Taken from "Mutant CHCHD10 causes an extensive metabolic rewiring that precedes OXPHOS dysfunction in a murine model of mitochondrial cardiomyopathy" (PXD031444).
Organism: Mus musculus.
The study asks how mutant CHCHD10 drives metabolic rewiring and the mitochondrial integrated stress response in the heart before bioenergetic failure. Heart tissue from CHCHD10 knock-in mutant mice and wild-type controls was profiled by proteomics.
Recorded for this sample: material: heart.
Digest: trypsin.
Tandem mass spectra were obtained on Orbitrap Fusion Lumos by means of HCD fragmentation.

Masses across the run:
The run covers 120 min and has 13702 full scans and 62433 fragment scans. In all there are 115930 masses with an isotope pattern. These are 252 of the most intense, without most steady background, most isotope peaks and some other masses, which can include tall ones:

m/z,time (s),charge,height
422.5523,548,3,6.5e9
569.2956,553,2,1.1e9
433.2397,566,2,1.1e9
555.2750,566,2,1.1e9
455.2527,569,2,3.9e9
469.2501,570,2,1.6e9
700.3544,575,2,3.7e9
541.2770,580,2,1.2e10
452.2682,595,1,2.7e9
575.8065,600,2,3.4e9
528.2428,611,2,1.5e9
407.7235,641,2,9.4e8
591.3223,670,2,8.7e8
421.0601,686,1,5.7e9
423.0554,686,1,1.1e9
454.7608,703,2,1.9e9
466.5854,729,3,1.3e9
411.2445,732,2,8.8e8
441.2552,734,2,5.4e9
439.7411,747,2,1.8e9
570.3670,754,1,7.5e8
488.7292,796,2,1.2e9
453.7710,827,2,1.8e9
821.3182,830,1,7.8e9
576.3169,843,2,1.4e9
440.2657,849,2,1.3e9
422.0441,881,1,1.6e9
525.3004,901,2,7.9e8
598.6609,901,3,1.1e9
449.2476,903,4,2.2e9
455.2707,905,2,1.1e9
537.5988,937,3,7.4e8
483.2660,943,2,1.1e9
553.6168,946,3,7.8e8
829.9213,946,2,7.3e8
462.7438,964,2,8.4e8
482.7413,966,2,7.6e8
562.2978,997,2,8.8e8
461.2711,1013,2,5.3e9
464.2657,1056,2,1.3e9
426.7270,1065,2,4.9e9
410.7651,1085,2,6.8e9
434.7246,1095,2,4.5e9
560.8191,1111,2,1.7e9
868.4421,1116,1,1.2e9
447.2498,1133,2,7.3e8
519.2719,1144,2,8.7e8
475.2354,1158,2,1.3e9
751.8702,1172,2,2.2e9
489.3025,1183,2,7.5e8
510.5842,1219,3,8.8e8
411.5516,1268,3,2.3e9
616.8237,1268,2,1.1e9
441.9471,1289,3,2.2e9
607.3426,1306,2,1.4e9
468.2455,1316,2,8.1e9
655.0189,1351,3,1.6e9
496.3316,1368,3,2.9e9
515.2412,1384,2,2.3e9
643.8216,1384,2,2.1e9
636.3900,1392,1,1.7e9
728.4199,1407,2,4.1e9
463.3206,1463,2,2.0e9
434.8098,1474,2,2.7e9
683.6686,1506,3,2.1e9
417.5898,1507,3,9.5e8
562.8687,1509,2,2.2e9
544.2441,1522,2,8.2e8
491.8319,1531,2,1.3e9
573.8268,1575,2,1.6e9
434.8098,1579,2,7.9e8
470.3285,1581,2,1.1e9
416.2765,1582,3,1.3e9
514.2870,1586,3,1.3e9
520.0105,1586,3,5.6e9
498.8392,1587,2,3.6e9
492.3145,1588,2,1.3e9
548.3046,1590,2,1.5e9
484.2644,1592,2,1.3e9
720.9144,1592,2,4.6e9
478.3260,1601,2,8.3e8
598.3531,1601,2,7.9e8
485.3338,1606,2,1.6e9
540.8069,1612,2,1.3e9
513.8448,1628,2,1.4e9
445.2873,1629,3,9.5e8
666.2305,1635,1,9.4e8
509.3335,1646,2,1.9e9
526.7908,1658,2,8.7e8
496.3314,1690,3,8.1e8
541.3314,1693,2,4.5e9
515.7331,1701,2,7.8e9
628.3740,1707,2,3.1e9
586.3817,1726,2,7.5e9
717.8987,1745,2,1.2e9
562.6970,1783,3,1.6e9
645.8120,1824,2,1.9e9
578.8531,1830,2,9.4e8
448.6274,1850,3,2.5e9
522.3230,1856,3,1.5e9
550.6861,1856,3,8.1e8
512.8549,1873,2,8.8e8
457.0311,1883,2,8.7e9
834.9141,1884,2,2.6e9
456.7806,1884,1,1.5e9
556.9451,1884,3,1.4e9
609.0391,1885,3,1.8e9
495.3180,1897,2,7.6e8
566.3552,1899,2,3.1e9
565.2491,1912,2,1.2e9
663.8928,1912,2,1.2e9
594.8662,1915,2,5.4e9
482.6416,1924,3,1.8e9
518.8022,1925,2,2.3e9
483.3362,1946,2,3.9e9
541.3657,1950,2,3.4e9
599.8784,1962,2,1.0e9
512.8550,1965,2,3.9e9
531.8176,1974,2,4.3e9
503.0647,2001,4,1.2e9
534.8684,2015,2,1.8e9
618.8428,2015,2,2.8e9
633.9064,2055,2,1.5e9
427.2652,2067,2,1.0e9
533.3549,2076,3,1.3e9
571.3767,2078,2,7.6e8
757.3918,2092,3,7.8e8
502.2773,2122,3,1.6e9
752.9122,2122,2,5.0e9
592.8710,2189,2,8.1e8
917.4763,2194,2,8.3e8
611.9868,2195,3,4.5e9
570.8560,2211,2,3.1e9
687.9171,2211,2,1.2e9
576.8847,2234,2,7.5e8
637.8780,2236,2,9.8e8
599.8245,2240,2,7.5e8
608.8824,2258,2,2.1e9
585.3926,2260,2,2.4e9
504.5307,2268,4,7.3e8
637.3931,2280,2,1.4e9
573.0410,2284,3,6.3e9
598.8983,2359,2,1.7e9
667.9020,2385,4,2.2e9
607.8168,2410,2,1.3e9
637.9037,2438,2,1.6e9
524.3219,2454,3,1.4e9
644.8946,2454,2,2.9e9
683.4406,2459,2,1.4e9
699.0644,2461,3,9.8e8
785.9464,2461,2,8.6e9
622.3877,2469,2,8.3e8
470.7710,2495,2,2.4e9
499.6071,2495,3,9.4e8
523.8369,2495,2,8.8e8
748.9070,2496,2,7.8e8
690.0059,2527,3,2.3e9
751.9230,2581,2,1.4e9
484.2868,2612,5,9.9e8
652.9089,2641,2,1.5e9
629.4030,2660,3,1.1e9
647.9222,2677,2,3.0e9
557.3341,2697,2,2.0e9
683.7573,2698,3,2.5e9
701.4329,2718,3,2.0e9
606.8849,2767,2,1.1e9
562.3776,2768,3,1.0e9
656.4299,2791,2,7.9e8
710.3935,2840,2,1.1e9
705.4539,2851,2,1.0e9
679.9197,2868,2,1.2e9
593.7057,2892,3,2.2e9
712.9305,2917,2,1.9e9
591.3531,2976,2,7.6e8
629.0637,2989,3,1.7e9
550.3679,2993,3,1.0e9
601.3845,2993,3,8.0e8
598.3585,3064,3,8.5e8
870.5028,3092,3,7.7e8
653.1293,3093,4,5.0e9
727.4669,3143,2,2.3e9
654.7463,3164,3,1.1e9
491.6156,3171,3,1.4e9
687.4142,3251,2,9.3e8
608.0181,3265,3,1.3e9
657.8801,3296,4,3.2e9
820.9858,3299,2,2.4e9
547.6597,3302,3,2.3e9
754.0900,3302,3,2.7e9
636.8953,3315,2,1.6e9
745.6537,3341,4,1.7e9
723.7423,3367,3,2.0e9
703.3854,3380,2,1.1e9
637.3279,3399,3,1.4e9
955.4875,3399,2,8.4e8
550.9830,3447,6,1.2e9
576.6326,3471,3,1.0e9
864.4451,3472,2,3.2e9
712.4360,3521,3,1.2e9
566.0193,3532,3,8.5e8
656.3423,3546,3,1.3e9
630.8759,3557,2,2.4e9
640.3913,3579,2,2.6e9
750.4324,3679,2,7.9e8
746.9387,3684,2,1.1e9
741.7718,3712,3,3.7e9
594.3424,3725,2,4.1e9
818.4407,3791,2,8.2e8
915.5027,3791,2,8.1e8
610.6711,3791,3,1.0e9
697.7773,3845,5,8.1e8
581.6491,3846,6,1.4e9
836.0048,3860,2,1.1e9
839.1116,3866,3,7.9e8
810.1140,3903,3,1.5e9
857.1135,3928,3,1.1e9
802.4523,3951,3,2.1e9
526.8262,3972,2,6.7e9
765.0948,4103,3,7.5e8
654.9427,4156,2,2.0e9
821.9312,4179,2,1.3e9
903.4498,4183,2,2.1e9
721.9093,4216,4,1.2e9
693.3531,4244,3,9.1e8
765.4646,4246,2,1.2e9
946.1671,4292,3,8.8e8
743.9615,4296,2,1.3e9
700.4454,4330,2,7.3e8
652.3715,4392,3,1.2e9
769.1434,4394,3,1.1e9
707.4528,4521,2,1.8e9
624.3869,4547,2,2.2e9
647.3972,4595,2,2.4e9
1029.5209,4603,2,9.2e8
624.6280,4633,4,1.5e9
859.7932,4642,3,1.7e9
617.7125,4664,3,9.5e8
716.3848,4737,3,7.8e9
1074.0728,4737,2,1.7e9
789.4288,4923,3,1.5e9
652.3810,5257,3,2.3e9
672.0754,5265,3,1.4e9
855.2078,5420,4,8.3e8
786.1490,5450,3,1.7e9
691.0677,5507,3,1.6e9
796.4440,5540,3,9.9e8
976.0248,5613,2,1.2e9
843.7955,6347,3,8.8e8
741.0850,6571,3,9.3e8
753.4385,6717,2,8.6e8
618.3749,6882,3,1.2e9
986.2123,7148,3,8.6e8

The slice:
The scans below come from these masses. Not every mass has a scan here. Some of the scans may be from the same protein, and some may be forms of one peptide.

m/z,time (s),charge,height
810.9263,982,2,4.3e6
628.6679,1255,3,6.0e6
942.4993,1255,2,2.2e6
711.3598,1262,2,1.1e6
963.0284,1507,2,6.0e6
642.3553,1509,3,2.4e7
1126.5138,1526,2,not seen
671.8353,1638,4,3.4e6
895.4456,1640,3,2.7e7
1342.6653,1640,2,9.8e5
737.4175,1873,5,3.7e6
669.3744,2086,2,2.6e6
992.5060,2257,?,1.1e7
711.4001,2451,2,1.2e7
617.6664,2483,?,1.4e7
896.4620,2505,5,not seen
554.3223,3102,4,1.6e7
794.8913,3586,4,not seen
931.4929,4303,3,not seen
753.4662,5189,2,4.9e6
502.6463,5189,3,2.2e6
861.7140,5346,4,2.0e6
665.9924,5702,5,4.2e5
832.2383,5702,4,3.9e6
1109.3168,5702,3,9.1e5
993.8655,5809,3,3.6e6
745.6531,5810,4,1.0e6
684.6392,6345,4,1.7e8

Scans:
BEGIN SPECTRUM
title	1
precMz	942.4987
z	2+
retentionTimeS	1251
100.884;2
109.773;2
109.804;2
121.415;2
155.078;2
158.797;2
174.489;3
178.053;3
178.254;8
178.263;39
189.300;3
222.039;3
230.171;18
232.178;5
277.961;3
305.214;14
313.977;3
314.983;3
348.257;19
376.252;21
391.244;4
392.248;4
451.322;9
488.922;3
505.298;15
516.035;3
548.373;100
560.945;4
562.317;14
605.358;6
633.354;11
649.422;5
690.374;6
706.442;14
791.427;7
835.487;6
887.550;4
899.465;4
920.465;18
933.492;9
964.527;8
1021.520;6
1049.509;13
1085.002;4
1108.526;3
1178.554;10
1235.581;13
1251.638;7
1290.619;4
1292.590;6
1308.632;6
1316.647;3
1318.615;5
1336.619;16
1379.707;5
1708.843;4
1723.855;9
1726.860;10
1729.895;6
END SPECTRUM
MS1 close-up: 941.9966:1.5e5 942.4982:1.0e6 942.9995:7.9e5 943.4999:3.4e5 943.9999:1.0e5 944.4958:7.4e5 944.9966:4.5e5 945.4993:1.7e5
Peptide candidates: {"(tmtpro)-AEGAGTEEEGTPK(tmtpro)": "very high, 99%"}
Peak assignments:
305.21: whole tag
348.26: a1
376.25: b1
451.32: y1
505.30: b2
548.37: y2
562.32: b3
605.36: a4
633.35: b4
649.42: y3
690.37: b5
706.44: y4
791.43: b6
835.49: y5
920.47: b7
933.49: precursor-H2O(2+)
964.53: y6
1021.52: a8
1049.51: b8
1178.55: b9
1235.58: b10
1251.64: y9
1308.63: a11
1318.62: b11-H2O
1336.62: b11
1379.71: y11

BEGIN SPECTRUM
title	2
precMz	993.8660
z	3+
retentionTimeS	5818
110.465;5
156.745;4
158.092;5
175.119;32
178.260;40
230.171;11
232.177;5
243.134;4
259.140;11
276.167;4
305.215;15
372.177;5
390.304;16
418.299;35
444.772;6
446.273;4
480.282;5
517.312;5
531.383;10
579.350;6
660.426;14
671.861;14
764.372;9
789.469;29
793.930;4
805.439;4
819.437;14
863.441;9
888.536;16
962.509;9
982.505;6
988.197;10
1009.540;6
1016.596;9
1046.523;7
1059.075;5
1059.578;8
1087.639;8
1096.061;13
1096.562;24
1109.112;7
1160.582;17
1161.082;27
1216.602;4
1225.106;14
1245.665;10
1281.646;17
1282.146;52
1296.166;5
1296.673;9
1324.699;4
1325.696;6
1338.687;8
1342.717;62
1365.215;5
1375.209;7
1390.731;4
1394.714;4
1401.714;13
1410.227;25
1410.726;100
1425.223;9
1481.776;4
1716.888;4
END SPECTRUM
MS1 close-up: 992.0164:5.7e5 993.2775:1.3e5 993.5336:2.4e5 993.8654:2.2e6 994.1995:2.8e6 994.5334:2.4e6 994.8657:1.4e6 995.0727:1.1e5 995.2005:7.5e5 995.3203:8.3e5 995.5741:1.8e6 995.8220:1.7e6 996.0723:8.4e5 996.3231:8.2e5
Peptide candidates: {"(tmtpro)-LLEEVQAC(cam)FSRPPSVVVSC(cam)AGITR": "very high, 99%"}
Peak assignments:
158.09: y1-NH3
175.12: y1
243.13: internal-LE
259.14: y2-NH3
276.17: y2
305.22: whole tag
372.18: internal-LEE
390.30: a1
418.30: b1
446.27: y4
480.28: internal-PPSVV
517.31: y5
531.38: b2
579.35: internal-PPSVVV
660.43: b3
671.86: y13(2+)
764.37: y7
789.47: b4
819.44: b11(2+)
863.44: y8
888.54: b5
962.51: y9
982.51: y18(2+)
988.20: precursor-NH3(3+)
1009.54: b15(2+)
1016.60: b6
1046.52: y19(2+)
1059.08: b16(2+)
1059.58: b16(2+)+i
1087.64: b7
1096.06: y20(2+)
1096.56: y20(2+)+i
1160.58: y21(2+)
1161.08: y21(2+)+i
1225.11: y22(2+)
1245.67: y12
1281.65: y23(2+)
1296.17: b21(2+)
1296.67: b21(2+)+i
1324.70: y13-H2O
1325.70: y13-NH3
1342.72: y13
1481.78: b10

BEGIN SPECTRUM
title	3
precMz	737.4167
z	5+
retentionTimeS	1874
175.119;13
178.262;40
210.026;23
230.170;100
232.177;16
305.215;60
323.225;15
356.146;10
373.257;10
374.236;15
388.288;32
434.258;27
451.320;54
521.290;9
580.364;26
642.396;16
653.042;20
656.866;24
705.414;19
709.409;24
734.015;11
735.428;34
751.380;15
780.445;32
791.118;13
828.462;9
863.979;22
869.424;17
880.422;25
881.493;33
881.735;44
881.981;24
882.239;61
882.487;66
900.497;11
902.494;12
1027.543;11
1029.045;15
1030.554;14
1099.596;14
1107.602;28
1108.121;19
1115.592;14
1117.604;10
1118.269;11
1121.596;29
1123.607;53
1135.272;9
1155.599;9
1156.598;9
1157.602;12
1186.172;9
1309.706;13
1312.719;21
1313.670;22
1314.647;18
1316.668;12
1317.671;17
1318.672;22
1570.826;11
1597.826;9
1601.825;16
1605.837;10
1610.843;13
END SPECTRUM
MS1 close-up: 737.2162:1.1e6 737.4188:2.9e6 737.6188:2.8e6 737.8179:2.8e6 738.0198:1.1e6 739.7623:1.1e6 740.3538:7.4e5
Peptide candidates: {"(tmtpro)-ESTEEK(tmtpro)PK(tmtpro)DAADGEAK(tmtpro)AEEK(tmtpro)": "very high, 99%"}
Peak assignments:
305.22: whole tag
434.26: b1
451.32: y1
521.29: b2
580.36: y2
642.40: y6(2+)
653.04: b9(3+)
656.87: b6(2+)
709.41: y3
734.02: precursor-NH3(5+)
735.43: y8(2+)
751.38: b4
780.45: y4
791.12: y14(3+)
828.46: y10(2+)
863.98: y11(2+)
880.42: b5
902.49: internal-PK(tmtpro)DAAD
1107.60: b12(2+)
1186.17: y14(2+)
1312.72: b6

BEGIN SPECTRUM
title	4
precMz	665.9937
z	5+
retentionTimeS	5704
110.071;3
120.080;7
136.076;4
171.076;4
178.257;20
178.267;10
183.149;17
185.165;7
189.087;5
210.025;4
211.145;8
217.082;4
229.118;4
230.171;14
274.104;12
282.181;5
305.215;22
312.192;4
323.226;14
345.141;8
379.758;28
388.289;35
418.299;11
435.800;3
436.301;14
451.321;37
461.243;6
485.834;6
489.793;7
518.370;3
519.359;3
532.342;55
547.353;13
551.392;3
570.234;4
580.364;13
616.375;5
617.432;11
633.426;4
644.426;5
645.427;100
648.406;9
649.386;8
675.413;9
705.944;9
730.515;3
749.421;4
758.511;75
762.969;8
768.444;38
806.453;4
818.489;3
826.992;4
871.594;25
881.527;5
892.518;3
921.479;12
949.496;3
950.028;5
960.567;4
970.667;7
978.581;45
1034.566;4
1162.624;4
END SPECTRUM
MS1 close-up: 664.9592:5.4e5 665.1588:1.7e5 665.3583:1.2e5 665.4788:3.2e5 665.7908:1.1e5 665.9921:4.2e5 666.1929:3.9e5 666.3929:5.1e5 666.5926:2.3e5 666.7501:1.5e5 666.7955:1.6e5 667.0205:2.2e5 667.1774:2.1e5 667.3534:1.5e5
Peptide candidates: {"(tmtpro)-LNIIIVSEGAIDMQNK(tmtpro)PITSEK(tmtpro)": "very high, 99%"}
Peak assignments:
171.08: internal-TS-H2O
183.15: internal-PI-CO
189.09: internal-TS
211.15: internal-PI
217.08: internal-SE
229.12: internal-ID
274.10: internal-SEG
305.22: whole tag
312.19: internal-PIT
345.14: internal-SEGA
418.30: b1
451.32: y1
489.79: y6(2+)
519.36: internal-NK(tmtpro)-CO
532.34: b2
547.35: internal-NK(tmtpro)
580.36: y2
617.43: a3
645.43: b3
649.39: y3-H2O
675.41: internal-QNK(tmtpro)
705.94: y7(2+)
730.52: a4
758.51: b4
762.97: y8(2+)
768.44: y4
806.45: internal-MQNK(tmtpro)
818.49: y9-NH3(2+)
826.99: y9(2+)
871.59: b5
881.53: y5
892.52: y10(2+)
950.03: y11(2+)
960.57: y6-H2O
970.67: b6
978.58: y6

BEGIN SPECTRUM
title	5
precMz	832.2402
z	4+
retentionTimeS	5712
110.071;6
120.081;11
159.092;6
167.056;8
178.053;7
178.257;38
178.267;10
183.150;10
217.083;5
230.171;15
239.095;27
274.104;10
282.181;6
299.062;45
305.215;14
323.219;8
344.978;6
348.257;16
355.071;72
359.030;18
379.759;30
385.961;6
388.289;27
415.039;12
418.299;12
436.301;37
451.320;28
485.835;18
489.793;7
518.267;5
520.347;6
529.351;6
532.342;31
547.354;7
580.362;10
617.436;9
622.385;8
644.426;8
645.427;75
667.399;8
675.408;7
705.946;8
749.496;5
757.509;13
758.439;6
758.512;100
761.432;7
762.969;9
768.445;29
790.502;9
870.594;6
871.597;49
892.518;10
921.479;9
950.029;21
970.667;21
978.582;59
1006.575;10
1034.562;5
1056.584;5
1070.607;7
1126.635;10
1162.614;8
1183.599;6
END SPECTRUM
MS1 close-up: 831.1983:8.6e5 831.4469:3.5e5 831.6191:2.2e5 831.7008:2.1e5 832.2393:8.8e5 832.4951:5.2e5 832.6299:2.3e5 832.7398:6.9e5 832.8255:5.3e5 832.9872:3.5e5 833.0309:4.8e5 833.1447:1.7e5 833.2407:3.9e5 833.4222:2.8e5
Same neutral mass as scan 4, in a different charge state and at about the same time. The peaks in common include scan 4's y2, y4, y6, y6(2+), y7(2+), y8(2+), y10(2+) and y11(2+).
Peptide candidates: {"(tmtpro)-LNIIIVSEGAIDMQNK(tmtpro)PITSEK(tmtpro)": "very high, 99%"}
Peak assignments:
217.08: internal-SE
274.10: internal-SEG
305.22: whole tag
418.30: b1
451.32: y1
489.79: y6(2+)
532.34: b2
547.35: internal-NK(tmtpro)
580.36: y2
617.44: a3
645.43: b3
667.40: y3
675.41: internal-QNK(tmtpro)
705.95: y7(2+)
758.51: b4
762.97: y8(2+)
768.45: y4
871.60: b5
892.52: y10(2+)
950.03: y11(2+)
970.67: b6
978.58: y6
1006.58: y12(2+)
1070.61: y14(2+)

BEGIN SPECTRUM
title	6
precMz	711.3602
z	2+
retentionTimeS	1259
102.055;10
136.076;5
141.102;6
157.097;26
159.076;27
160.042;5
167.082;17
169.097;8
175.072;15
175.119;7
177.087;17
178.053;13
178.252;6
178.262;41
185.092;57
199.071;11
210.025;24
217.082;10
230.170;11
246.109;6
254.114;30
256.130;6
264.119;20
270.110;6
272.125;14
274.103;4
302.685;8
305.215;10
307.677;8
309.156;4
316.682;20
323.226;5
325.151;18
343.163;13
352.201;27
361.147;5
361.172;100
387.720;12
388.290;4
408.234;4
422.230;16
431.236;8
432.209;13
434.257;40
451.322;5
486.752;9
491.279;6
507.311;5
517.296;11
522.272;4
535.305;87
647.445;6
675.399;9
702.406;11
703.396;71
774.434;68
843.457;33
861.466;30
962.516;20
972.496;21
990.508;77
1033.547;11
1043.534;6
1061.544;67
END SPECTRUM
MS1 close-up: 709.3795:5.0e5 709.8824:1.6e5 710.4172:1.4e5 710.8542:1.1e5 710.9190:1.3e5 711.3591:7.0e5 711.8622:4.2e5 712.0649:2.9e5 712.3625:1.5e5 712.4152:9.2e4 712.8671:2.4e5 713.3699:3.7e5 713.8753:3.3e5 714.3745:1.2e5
Peptide candidates: {"(tmtpro)-ETPAASEAPSSA": "very high, 99%"}
Peak assignments:
102.06: E immonium
141.10: internal-PA-CO
157.10: internal-PS-CO
159.08: y2-H2O
167.08: internal-PS-H2O
169.10: internal-PA
175.07: internal-SS
177.09: y2
185.09: internal-PS
199.07: internal-SE-H2O
217.08: internal-SE
246.11: y3-H2O
254.11: internal-PSS-H2O
256.13: internal-APS
264.12: y3
272.13: internal-PSS
305.22: whole tag
343.16: y4-H2O
361.17: y4
432.21: y5
434.26: b1
507.31: a2
517.30: b2-H2O
535.31: b2
675.40: a4
703.40: b4
774.43: b5
843.46: b6-H2O
861.47: b6
962.52: a7
972.50: b7-H2O
990.51: b7
1033.55: a8
1043.53: b8-H2O
1061.54: b8

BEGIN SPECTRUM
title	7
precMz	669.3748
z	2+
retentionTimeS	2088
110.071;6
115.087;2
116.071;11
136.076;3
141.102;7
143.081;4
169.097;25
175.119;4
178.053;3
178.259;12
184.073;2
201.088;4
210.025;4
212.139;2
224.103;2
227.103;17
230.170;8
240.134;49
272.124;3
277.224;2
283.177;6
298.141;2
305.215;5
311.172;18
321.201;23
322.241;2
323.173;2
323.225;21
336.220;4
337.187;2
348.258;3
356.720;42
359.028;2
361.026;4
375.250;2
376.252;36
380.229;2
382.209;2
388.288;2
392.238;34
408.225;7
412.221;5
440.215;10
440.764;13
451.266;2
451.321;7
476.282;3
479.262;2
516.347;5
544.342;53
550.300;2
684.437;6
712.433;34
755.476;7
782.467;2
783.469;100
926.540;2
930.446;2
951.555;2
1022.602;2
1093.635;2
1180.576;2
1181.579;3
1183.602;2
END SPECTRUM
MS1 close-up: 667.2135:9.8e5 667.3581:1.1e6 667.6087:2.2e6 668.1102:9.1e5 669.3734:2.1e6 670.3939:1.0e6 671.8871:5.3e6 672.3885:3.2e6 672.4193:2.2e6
Peptide candidates: {"(tmtpro)-APAPAAPAAAEP": "very high, 99%"}
Peak assignments:
115.09: internal-AA-CO
116.07: y1
141.10: internal-PA-CO
143.08: internal-AA
169.10: internal-PA
201.09: internal-AE
227.10: y2-H2O
240.13: internal-APA
272.12: internal-AAE
298.14: y3-H2O
305.22: whole tag
311.17: internal-APAA
337.19: internal-PAPA
348.26: a1
376.25: b1
408.23: internal-PAPAA
440.22: y5-H2O
479.26: internal-PAAPAA
516.35: a3
544.34: b3
684.44: a5
712.43: b5
755.48: a6
783.47: b6
951.56: b8
1022.60: b9
1093.64: b10

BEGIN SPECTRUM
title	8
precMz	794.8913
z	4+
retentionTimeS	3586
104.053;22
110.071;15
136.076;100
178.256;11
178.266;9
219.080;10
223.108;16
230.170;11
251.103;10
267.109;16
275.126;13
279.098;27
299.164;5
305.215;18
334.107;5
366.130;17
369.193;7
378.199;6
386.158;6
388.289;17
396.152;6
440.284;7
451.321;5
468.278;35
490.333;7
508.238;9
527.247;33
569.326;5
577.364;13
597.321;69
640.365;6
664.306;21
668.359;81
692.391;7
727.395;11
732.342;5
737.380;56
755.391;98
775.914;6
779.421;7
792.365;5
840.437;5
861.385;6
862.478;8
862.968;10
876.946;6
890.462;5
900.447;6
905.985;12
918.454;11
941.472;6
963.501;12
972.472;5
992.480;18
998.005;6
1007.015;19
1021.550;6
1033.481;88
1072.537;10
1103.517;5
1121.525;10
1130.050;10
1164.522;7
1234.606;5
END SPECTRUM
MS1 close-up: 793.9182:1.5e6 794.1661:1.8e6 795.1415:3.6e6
Peptide candidates: {"(tmtpro)-YEASYDMSDSGK(tmtpro)LESLQHHEEL": "very high, 99%"}
Peak assignments:
104.05: M immonium
110.07: H immonium
136.08: Y immonium
219.08: internal-MS
223.11: internal-SY-CO
251.10: internal-SY
267.11: internal-HE
275.13: internal-HH
279.10: internal-YD
305.22: whole tag
334.11: internal-DMS
366.13: internal-SYD
396.15: internal-HEE
440.28: a1
468.28: b1
490.33: internal-GK(tmtpro)
527.25: y4
569.33: a2
577.36: internal-SGK(tmtpro)
597.32: b2
640.37: a3
664.31: y5
668.36: b3
692.39: internal-DSGK(tmtpro)
727.40: a4
737.38: b4-H2O
755.39: b4
792.37: y6
862.48: y12(2+)
890.46: a5
900.45: b5-H2O
905.99: y13(2+)
918.45: b5
963.50: y14(2+)
992.48: y8
998.01: y15-H2O(2+)
1007.02: y15(2+)
1033.48: b6
1072.54: y16(2+)
1103.52: y9-H2O
1121.53: y9
1130.05: y17(2+)
1164.52: b7
1234.61: y10

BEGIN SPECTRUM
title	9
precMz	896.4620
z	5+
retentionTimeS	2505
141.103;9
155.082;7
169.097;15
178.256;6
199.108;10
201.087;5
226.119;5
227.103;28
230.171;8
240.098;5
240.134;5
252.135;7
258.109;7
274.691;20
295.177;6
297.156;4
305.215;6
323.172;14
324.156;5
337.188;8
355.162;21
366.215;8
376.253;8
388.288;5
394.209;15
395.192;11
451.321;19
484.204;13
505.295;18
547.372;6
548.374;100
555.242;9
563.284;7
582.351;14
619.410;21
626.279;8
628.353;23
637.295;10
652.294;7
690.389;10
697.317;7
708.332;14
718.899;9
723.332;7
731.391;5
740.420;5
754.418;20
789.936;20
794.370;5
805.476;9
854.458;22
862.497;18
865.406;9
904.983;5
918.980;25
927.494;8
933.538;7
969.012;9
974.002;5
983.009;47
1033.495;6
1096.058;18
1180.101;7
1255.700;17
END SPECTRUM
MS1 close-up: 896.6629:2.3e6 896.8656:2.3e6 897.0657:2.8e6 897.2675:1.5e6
Peptide candidates: {"(tmtpro)-AEPEK(tmtpro)SEGAAEEQPEPAPAPEQEAAAPGPAAGGEAPK(tmtpro)": "very high, 99%"}
Peak assignments:
141.10: internal-PA-CO
155.08: internal-PG
169.10: internal-PA
199.11: internal-EP-CO
201.09: internal-AE
226.12: internal-QP
227.10: internal-EP
240.10: internal-EQ-H2O
240.13: internal-APA
252.14: internal-PGP
258.11: internal-EQ
274.69: y2(2+)
297.16: internal-AAPG
305.22: whole tag
323.17: internal-APGP
324.16: internal-PEP
337.19: internal-PAPA
355.16: internal-EQP
366.22: y4-NH3(2+)
376.25: b1
394.21: internal-PGPAA
395.19: internal-PEPA
451.32: y1
484.20: internal-EEQP
505.30: b2
548.37: y2
555.24: internal-PEQEA
563.28: internal-PEPAPA
582.35: b5(2+)
619.41: y3
626.28: internal-PEQEAA
628.35: y11(2+)
652.29: internal-PAPEQE
690.39: b7(2+)
718.90: b8(2+)
731.39: b4
754.42: b9(2+)
789.94: b10(2+)
805.48: y5
854.46: b11(2+)
862.50: y6
918.98: b12(2+)
933.54: y7
974.00: b13-H2O(2+)
983.01: b13(2+)
1096.06: b15(2+)
1180.10: b17(2+)
1255.70: y11

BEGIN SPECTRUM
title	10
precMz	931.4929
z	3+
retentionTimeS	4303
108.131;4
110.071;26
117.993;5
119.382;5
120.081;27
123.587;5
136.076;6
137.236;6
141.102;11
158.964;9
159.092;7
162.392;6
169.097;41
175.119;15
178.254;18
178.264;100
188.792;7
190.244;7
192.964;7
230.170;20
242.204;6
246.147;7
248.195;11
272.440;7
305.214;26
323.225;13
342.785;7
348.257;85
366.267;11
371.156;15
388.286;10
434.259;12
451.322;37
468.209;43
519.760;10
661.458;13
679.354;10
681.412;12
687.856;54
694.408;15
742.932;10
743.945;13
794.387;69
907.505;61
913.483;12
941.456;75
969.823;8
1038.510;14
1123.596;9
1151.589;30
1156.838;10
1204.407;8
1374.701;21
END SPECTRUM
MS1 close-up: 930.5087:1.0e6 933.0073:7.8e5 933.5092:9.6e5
Peptide candidates: {"(tmtpro)-ESGTDFPIPAVPPGTDPETEK(tmtpro)": "very high, 99%"}
Peak assignments:
120.08: F immonium
305.21: whole tag
371.16: internal-PGTD
434.26: b1
451.32: y1
468.21: internal-PPGTD
679.35: b4
681.41: y3
687.86: y10(2+)
794.39: b5
907.51: y5
941.46: b6
1038.51: b7
1123.60: y7
1151.59: b8
1374.70: y10

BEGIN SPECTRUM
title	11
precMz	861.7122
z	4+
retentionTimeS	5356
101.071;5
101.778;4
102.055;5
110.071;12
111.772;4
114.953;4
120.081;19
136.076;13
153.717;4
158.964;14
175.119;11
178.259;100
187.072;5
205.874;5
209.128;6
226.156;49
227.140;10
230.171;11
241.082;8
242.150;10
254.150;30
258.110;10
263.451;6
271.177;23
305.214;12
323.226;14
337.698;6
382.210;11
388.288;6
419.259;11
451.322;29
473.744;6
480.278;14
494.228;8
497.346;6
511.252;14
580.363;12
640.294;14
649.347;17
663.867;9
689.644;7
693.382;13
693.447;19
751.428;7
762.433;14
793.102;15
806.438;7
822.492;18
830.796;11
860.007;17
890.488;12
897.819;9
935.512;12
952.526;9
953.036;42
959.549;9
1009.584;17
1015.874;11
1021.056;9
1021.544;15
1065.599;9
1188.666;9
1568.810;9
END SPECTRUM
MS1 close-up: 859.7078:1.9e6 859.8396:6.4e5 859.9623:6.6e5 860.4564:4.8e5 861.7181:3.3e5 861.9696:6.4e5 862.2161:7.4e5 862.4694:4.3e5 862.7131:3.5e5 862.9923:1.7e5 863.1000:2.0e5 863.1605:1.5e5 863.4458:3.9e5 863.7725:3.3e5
Peptide candidates: not identified

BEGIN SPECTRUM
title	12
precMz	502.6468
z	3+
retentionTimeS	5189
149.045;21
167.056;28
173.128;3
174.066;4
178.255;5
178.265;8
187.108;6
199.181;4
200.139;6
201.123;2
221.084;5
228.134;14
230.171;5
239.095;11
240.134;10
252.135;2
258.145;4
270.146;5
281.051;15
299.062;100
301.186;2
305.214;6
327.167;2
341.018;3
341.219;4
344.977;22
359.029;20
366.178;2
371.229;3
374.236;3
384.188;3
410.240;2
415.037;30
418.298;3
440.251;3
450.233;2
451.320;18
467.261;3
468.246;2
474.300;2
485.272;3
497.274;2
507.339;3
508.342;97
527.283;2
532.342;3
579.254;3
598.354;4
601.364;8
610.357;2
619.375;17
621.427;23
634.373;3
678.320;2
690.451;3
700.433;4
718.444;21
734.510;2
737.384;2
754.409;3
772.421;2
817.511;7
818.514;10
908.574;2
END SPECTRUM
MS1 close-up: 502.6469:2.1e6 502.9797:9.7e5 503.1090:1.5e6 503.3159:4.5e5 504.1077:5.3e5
Peptide candidates: {"GSIINISSIIGK(tmtpro)": "very high, 99%"}
Peak assignments:
240.13: b3-H2O
258.15: b3
305.21: whole tag
341.22: internal-IIN
371.23: b4
451.32: y1
467.26: b5-H2O
468.25: b5-NH3
485.27: b5
508.34: y2
598.35: b6
621.43: y3
734.51: y4
754.41: b8-H2O
772.42: b8
908.57: y6

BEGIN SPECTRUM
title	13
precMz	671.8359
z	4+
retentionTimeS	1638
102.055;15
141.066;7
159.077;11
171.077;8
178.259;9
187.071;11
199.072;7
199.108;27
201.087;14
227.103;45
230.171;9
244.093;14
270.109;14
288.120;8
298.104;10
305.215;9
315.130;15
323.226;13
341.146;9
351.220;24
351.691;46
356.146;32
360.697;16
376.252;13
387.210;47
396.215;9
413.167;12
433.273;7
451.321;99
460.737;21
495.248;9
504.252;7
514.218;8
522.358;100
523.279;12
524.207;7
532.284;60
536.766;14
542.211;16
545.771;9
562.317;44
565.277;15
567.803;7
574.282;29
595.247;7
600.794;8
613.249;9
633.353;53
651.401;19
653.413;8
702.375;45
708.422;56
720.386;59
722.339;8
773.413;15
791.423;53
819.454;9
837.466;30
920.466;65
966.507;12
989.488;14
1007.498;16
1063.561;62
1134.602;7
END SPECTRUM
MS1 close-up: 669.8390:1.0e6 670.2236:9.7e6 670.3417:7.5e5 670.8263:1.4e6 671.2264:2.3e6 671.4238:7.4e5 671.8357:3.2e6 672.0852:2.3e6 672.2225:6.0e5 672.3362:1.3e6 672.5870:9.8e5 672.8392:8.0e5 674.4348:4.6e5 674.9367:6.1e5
Peptide candidates: {"(tmtpro)-AGEASAESTGAADGAAPEEGEAK(tmtpro)": "very high, 99%"}
Peak assignments:
102.06: E immonium
141.07: internal-AS-H2O
159.08: internal-AS
187.07: internal-GE
199.11: internal-PE-CO
201.09: internal-EA
227.10: internal-PE
244.09: internal-ADG
270.11: internal-EAS-H2O
288.12: internal-EAS
305.22: whole tag
315.13: internal-GAAD
356.15: internal-PEE
376.25: b1
413.17: internal-PEEG
433.27: b2
451.32: y1
522.36: y2
523.28: y7-H2O(2+)
532.28: y7(2+)
542.21: internal-PEEGE
562.32: b3
567.80: y8(2+)
613.25: internal-PEEGEA
633.35: b4
651.40: y3
702.38: b5-H2O
708.42: y4
720.39: b5
773.41: b6-H2O
791.42: b6
819.45: y5-H2O
837.47: y5
920.47: b7
966.51: y6
989.49: b8-H2O
1007.50: b8
1063.56: y7
1134.60: y8

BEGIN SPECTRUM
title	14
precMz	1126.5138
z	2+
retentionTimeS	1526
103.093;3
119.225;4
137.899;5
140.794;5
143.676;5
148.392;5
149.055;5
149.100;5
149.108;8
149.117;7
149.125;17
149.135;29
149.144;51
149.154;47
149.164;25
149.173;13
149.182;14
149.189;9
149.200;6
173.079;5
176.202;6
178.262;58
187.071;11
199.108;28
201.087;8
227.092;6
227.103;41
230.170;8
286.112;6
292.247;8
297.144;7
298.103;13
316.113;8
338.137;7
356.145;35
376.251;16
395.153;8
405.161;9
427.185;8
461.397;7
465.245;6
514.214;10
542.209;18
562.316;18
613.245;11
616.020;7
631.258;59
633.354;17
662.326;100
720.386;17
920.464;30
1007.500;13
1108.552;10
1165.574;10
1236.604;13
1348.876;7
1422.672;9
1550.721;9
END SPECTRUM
Against scan 13, the neutral mass is about 432.30 Da lighter. Shared peaks include that scan's b1, b3, b4, b5, b7 and b8. Moved by the same mass: scan 13's y5 to 405.16 (y4 here), y7 to 631.26 (y6 here).
Peptide candidates: {"(tmtpro)-AGEASAESTGAADGAAPEEGEA": "very high, 99%"}
Peak assignments:
201.09: y2-H2O
298.10: internal-EEG-H2O
316.11: internal-EEG
338.14: internal-PEE-H2O
356.15: internal-PEE
376.25: b1
405.16: y4
427.19: internal-APEE
542.21: internal-PEEGE
562.32: b3
613.25: y6-H2O
631.26: y6
633.35: b4
720.39: b5
920.46: b7
1007.50: b8
1108.55: b9
1165.57: b10
1236.60: b11
1422.67: b13
1550.72: b15

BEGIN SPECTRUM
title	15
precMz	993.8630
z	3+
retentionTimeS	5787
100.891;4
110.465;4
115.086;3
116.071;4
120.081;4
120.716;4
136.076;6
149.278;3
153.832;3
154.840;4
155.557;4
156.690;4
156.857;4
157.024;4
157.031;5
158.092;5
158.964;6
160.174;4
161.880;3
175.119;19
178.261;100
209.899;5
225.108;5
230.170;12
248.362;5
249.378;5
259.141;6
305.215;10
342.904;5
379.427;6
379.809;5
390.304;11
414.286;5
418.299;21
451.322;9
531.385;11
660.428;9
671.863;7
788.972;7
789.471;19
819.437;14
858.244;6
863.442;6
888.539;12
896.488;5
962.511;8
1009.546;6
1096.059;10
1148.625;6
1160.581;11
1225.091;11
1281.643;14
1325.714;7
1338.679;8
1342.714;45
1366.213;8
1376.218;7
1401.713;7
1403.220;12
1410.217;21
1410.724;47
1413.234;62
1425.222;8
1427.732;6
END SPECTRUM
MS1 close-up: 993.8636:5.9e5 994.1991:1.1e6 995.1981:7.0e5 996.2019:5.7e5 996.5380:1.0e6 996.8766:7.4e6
The same precursor as scan 2. The peaks in common include scan 2's y8, y9, y13, y13(2+), y20(2+), y21(2+), y22(2+) and y23(2+).
Peptide candidates: {"(tmtpro)-LLEEVQAC(cam)FSRPPSVVVSC(cam)AGITR": "high, 90%"}
Peak assignments:
120.08: F immonium
158.09: y1-NH3
175.12: y1
259.14: y2-NH3
305.22: whole tag
390.30: a1
418.30: b1
531.39: b2
660.43: b3
671.86: y13(2+)
789.47: b4
819.44: b11(2+)
863.44: y8
888.54: b5
962.51: y9
1009.55: b15(2+)
1096.06: y20(2+)
1148.63: y11
1160.58: y21(2+)
1225.09: y22(2+)
1281.64: y23(2+)
1342.71: y13
1403.22: b23(2+)

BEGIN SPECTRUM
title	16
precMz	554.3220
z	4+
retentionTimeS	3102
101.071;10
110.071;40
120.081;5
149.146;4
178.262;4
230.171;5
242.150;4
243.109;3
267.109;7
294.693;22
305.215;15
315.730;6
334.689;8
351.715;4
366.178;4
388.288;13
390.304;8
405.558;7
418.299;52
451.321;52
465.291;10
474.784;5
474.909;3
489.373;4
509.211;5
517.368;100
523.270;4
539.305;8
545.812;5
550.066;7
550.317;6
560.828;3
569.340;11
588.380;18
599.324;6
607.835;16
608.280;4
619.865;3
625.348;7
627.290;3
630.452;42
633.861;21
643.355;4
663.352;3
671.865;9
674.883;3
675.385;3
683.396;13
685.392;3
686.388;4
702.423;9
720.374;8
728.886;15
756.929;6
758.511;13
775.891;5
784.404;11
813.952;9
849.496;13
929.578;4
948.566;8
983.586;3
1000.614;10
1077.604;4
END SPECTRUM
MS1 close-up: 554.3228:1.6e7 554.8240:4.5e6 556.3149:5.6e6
Peptide candidates: {"(tmtpro)-LVLQNGAHEVFNHK(tmtpro)": "very high, 99%"}
Peak assignments:
101.07: Q immonium
110.07: H immonium
120.08: F immonium
242.15: internal-LQ
243.11: internal-QN
267.11: internal-HE
294.69: y2(2+)
305.22: whole tag
351.72: y3(2+)
366.18: internal-HEV
390.30: a1
405.56: y7(3+)
418.30: b1
451.32: y1
474.78: y5(2+)
489.37: a2
517.37: b2
539.31: y6(2+)
550.07: precursor-NH3(4+)
550.32: precursor-NH3(4+)+i
560.83: b8-NH3(2+)
569.34: b8(2+)
588.38: y2
599.32: y7-NH3(2+)
607.84: y7(2+)
625.35: b9-NH3(2+)
630.45: b3
633.86: b9(2+)
643.36: y8(2+)
663.35: y9-NH3(2+)
671.87: y9(2+)
674.88: b10-NH3(2+)
675.39: b10-NH3(2+)+i
683.40: b10(2+)
685.39: y3-NH3
702.42: y3
720.37: y10-NH3(2+)
728.89: y10(2+)
756.93: b11(2+)
758.51: b4
784.40: y11-NH3(2+)
813.95: b12(2+)
849.50: y4
929.58: b6
948.57: y5
983.59: b7-NH3
1000.61: b7
1077.60: y6

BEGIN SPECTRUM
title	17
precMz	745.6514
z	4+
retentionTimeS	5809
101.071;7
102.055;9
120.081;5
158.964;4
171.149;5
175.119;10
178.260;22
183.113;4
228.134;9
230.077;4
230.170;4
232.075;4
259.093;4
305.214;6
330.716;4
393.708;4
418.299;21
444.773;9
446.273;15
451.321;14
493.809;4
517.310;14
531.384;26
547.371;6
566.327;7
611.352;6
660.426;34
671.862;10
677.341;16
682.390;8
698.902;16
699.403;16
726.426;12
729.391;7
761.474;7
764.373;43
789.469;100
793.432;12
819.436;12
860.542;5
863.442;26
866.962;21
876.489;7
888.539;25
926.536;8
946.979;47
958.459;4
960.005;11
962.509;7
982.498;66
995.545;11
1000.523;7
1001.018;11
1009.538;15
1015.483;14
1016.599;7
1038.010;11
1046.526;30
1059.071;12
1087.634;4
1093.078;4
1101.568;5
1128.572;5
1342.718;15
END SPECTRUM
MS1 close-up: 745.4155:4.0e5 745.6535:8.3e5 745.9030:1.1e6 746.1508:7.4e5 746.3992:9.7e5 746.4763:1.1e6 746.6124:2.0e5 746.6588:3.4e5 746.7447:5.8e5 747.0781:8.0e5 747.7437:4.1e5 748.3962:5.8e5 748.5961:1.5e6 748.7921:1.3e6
Same neutral mass as scan 2, in a different charge state and at about the same time. Shared peaks include scan 2's y5, y7, y8, y9, y13, y13(2+), y18(2+) and y19(2+).
Peptide candidates: {"(tmtpro)-LLEEVQAC(cam)FSRPPSVVVSC(cam)AGITR": "very high, 99%"}
Peak assignments:
101.07: Q immonium
102.06: E immonium
120.08: F immonium
175.12: y1
228.13: internal-VQ
232.08: internal-AC(cam)
259.09: internal-EE
305.21: whole tag
418.30: b1
446.27: y4
517.31: y5
531.38: b2
660.43: b3
671.86: y13(2+)
677.34: y6
761.47: a4
764.37: y7
789.47: b4
793.43: y15(2+)
819.44: b11(2+)
860.54: a5
863.44: y8
866.96: y16(2+)
888.54: b5
946.98: y17(2+)
960.01: b14(2+)
962.51: y9
982.50: y18(2+)
1001.02: b15-NH3(2+)
1009.54: b15(2+)
1016.60: b6
1038.01: y19-NH3(2+)
1046.53: y19(2+)
1059.07: b16(2+)
1087.63: b7
1342.72: y13

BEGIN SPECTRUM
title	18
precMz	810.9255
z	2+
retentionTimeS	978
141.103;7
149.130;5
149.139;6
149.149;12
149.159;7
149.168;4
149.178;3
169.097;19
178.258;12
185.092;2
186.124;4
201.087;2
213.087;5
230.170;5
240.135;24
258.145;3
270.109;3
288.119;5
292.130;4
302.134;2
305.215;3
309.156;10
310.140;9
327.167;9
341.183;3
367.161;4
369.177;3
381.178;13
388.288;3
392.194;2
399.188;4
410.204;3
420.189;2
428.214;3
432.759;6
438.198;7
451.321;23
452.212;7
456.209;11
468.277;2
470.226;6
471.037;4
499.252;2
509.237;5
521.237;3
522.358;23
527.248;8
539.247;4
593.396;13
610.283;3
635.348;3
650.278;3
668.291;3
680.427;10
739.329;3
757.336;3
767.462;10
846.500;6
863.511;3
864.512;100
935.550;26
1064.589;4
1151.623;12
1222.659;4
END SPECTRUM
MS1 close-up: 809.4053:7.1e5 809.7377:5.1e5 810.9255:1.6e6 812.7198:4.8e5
Peptide candidates: {"ETPAASEAPSSAAK(tmtpro)": "very high, 99%"}
Peak assignments:
141.10: internal-PA-CO
169.10: internal-PA
185.09: internal-PS
201.09: internal-EA
213.09: b2-H2O
240.14: internal-PAA
270.11: internal-ASE-H2O
288.12: internal-ASE
305.22: whole tag
310.14: b3-H2O
327.17: internal-PAAS
341.18: internal-TPAA
381.18: b4-H2O
399.19: b4
451.32: y1
452.21: b5-H2O
456.21: internal-PAASE
468.28: y7(2+)
470.23: b5
522.36: y2
527.25: internal-PAASEA
539.25: b6-H2O
593.40: y3
668.29: b7-H2O
680.43: y4
739.33: b8-H2O
757.34: b8
767.46: y5
846.50: y6-H2O
864.51: y6
935.55: y7
1064.59: y8
1151.62: y9
1222.66: y10

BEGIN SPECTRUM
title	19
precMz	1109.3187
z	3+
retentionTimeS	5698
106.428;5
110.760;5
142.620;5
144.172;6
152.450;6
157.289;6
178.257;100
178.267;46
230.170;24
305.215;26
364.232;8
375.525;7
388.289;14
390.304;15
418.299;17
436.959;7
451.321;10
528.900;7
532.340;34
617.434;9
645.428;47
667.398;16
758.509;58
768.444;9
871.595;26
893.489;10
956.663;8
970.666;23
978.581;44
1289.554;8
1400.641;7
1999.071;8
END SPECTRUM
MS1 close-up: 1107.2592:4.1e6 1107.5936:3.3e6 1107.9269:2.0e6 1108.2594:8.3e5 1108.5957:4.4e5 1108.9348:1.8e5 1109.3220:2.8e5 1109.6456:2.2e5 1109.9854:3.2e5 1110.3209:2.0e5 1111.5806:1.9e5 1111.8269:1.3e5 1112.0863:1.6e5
The same neutral mass as scan 4, at another charge and at about the same time. The peaks in common include scan 4's b2, b3, b4, b5, b6, y1, y4 and y6.
Peptide candidates: {"(tmtpro)-LNIIIVSEGAIDMQNK(tmtpro)PITSEK(tmtpro)": "high, 90%"}
Peak assignments:
305.22: whole tag
390.30: a1
418.30: b1
451.32: y1
532.34: b2
617.43: a3
645.43: b3
667.40: y3
758.51: b4
768.44: y4
871.60: b5
970.67: b6
978.58: y6

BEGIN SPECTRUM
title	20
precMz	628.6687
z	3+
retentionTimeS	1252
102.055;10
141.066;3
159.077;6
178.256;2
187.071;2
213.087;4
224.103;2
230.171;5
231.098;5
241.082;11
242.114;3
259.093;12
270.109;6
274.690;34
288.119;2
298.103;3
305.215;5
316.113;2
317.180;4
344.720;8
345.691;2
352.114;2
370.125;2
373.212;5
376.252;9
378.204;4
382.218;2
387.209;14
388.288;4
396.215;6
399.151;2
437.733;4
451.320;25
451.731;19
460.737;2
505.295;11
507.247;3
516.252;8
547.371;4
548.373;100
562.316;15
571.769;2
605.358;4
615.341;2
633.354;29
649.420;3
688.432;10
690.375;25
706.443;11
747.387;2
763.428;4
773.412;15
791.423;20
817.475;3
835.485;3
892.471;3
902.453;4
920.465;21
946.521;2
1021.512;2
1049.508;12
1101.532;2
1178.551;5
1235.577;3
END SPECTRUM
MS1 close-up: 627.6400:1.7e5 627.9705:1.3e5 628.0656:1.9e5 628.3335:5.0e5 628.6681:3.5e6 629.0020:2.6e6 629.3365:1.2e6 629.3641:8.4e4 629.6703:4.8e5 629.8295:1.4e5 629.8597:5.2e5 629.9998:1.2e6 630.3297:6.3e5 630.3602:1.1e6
Same neutral mass as scan 1, in a different charge state and at about the same time. Shared peaks include scan 1's b8, b9, b10, y1, y2, y3, y4 and y5.
Peptide candidates: {"(tmtpro)-AEGAGTEEEGTPK(tmtpro)": "very high, 99%"}
Peak assignments:
102.06: E immonium
141.07: internal-GT-H2O
159.08: internal-GT
187.07: internal-EG
213.09: internal-TE-H2O
231.10: internal-TE
241.08: internal-EE-H2O
259.09: internal-EE
270.11: internal-GTE-H2O
274.69: y2(2+)
288.12: internal-GTE
298.10: internal-EEG-H2O
305.22: whole tag
316.11: internal-EEG
344.72: y4-H2O(2+)
376.25: b1
451.32: y1
505.30: b2
548.37: y2
562.32: b3
605.36: a4
615.34: b4-H2O
633.35: b4
649.42: y3
688.43: y4-H2O
690.38: b5
706.44: y4
763.43: a6
773.41: b6-H2O
791.42: b6
817.48: y5-H2O
835.49: y5
892.47: a7
902.45: b7-H2O
920.47: b7
946.52: y6-H2O
1021.51: a8
1049.51: b8
1178.55: b9
1235.58: b10

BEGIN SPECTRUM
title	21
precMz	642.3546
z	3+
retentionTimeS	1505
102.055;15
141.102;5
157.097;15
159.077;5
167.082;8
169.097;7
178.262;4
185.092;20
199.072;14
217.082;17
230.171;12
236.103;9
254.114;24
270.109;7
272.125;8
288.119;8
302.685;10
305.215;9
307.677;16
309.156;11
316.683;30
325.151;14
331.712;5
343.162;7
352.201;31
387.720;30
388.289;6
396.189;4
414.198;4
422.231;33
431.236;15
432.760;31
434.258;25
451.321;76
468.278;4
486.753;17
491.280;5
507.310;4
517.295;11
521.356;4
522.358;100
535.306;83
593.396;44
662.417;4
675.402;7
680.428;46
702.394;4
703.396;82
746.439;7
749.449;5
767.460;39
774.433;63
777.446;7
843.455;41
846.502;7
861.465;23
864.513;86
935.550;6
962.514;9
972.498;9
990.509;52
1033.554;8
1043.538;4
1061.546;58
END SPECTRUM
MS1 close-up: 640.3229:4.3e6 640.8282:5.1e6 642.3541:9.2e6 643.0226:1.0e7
Against scan 18, the neutral mass is about 304.21 Da heavier. Recurring here: scan 18's y1, y2, y3, y4, y5, y6, y7 and y7(2+). Moved by the same mass: that scan's b4 to 703.40, b5 to 774.43, b8 to 1061.55.
Peptide candidates: {"(tmtpro)-ETPAASEAPSSAAK(tmtpro)": "very high, 99%"}
Peak assignments:
102.06: E immonium
141.10: internal-PA-CO
157.10: internal-PS-CO
159.08: internal-AS
167.08: internal-PS-H2O
169.10: internal-PA
185.09: internal-PS
199.07: internal-SE-H2O
217.08: internal-SE
254.11: internal-PSS-H2O
270.11: internal-ASE-H2O
272.13: internal-PSS
288.12: internal-ASE
305.22: whole tag
331.71: y4-H2O(2+)
343.16: internal-APSS
414.20: internal-PSSAA
432.76: y6(2+)
434.26: b1
451.32: y1
468.28: y7(2+)
507.31: a2
517.30: b2-H2O
522.36: y2
535.31: b2
593.40: y3
662.42: y4-H2O
675.40: a4
680.43: y4
703.40: b4
746.44: a5
749.45: y5-H2O
767.46: y5
774.43: b5
843.46: b6-H2O
846.50: y6-H2O
861.47: b6
864.51: y6
935.55: y7
962.51: a7
972.50: b7-H2O
990.51: b7
1033.55: a8
1043.54: b8-H2O
1061.55: b8

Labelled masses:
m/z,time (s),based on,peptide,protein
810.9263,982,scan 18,ETPAASEAPSSAAK(tmtpro),Basp1
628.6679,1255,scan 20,(tmtpro)-AEGAGTEEEGTPK(tmtpro),Basp1
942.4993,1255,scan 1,(tmtpro)-AEGAGTEEEGTPK(tmtpro),Basp1
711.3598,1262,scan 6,(tmtpro)-ETPAASEAPSSA,Basp1
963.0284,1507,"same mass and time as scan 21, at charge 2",(tmtpro)-ETPAASEAPSSAAK(tmtpro),Basp1
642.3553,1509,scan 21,(tmtpro)-ETPAASEAPSSAAK(tmtpro),Basp1
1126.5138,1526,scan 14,(tmtpro)-AGEASAESTGAADGAAPEEGEA,Basp1
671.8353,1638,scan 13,(tmtpro)-AGEASAESTGAADGAAPEEGEAK(tmtpro),Basp1
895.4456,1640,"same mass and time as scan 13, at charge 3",(tmtpro)-AGEASAESTGAADGAAPEEGEAK(tmtpro),Basp1
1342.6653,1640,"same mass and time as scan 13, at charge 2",(tmtpro)-AGEASAESTGAADGAAPEEGEAK(tmtpro),Basp1
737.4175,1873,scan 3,(tmtpro)-ESTEEK(tmtpro)PK(tmtpro)DAADGEAK(tmtpro)AEEK(tmtpro),Basp1
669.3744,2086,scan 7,(tmtpro)-APAPAAPAAAEP,Basp1
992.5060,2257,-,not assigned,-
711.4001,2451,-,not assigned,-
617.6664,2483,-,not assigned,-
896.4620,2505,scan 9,(tmtpro)-AEPEK(tmtpro)SEGAAEEQPEPAPAPEQEAAAPGPAAGGEAPK(tmtpro),Basp1
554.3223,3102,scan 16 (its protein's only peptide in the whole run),(tmtpro)-LVLQNGAHEVFNHK(tmtpro),Cryz (rests on one peptide)
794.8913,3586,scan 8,(tmtpro)-YEASYDMSDSGK(tmtpro)LESLQHHEEL,Pfkp
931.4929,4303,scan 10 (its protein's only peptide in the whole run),(tmtpro)-ESGTDFPIPAVPPGTDPETEK(tmtpro),Septin4 (rests on one peptide)
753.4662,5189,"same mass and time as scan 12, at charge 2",GSIINISSIIGK(tmtpro),Hsd17b8
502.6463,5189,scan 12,GSIINISSIIGK(tmtpro),Hsd17b8
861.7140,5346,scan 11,not assigned,-
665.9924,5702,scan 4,(tmtpro)-LNIIIVSEGAIDMQNK(tmtpro)PITSEK(tmtpro),Pfkp
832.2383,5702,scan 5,(tmtpro)-LNIIIVSEGAIDMQNK(tmtpro)PITSEK(tmtpro),Pfkp
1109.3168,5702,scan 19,(tmtpro)-LNIIIVSEGAIDMQNK(tmtpro)PITSEK(tmtpro),Pfkp
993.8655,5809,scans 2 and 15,(tmtpro)-LLEEVQAC(cam)FSRPPSVVVSC(cam)AGITR,Hsd17b8
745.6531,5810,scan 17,(tmtpro)-LLEEVQAC(cam)FSRPPSVVVSC(cam)AGITR,Hsd17b8
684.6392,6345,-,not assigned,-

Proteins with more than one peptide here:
- Scans 1, 3, 6, 7, 9, 13, 14, 18, 20 and 21: 8 peptides of Brain acid soluble protein 1 (Basp1, Q91XV3). These scans cover residues 26-38, 53-72, 87-146 and 182-207 of its 226 residues.
- Scans 2, 12, 15 and 17: 2 peptides of (3R)-3-hydroxyacyl-CoA dehydrogenase (Hsd17b8, P50171). These scans cover residues 83-106 and 147-158 of its 259 residues.
- Scans 4, 5, 8 and 19: 2 peptides of ATP-dependent 6-phosphofructokinase, platelet type (Pfkp, Q9WUA3). These scans cover residues 265-286 and 763-784 of its 784 residues.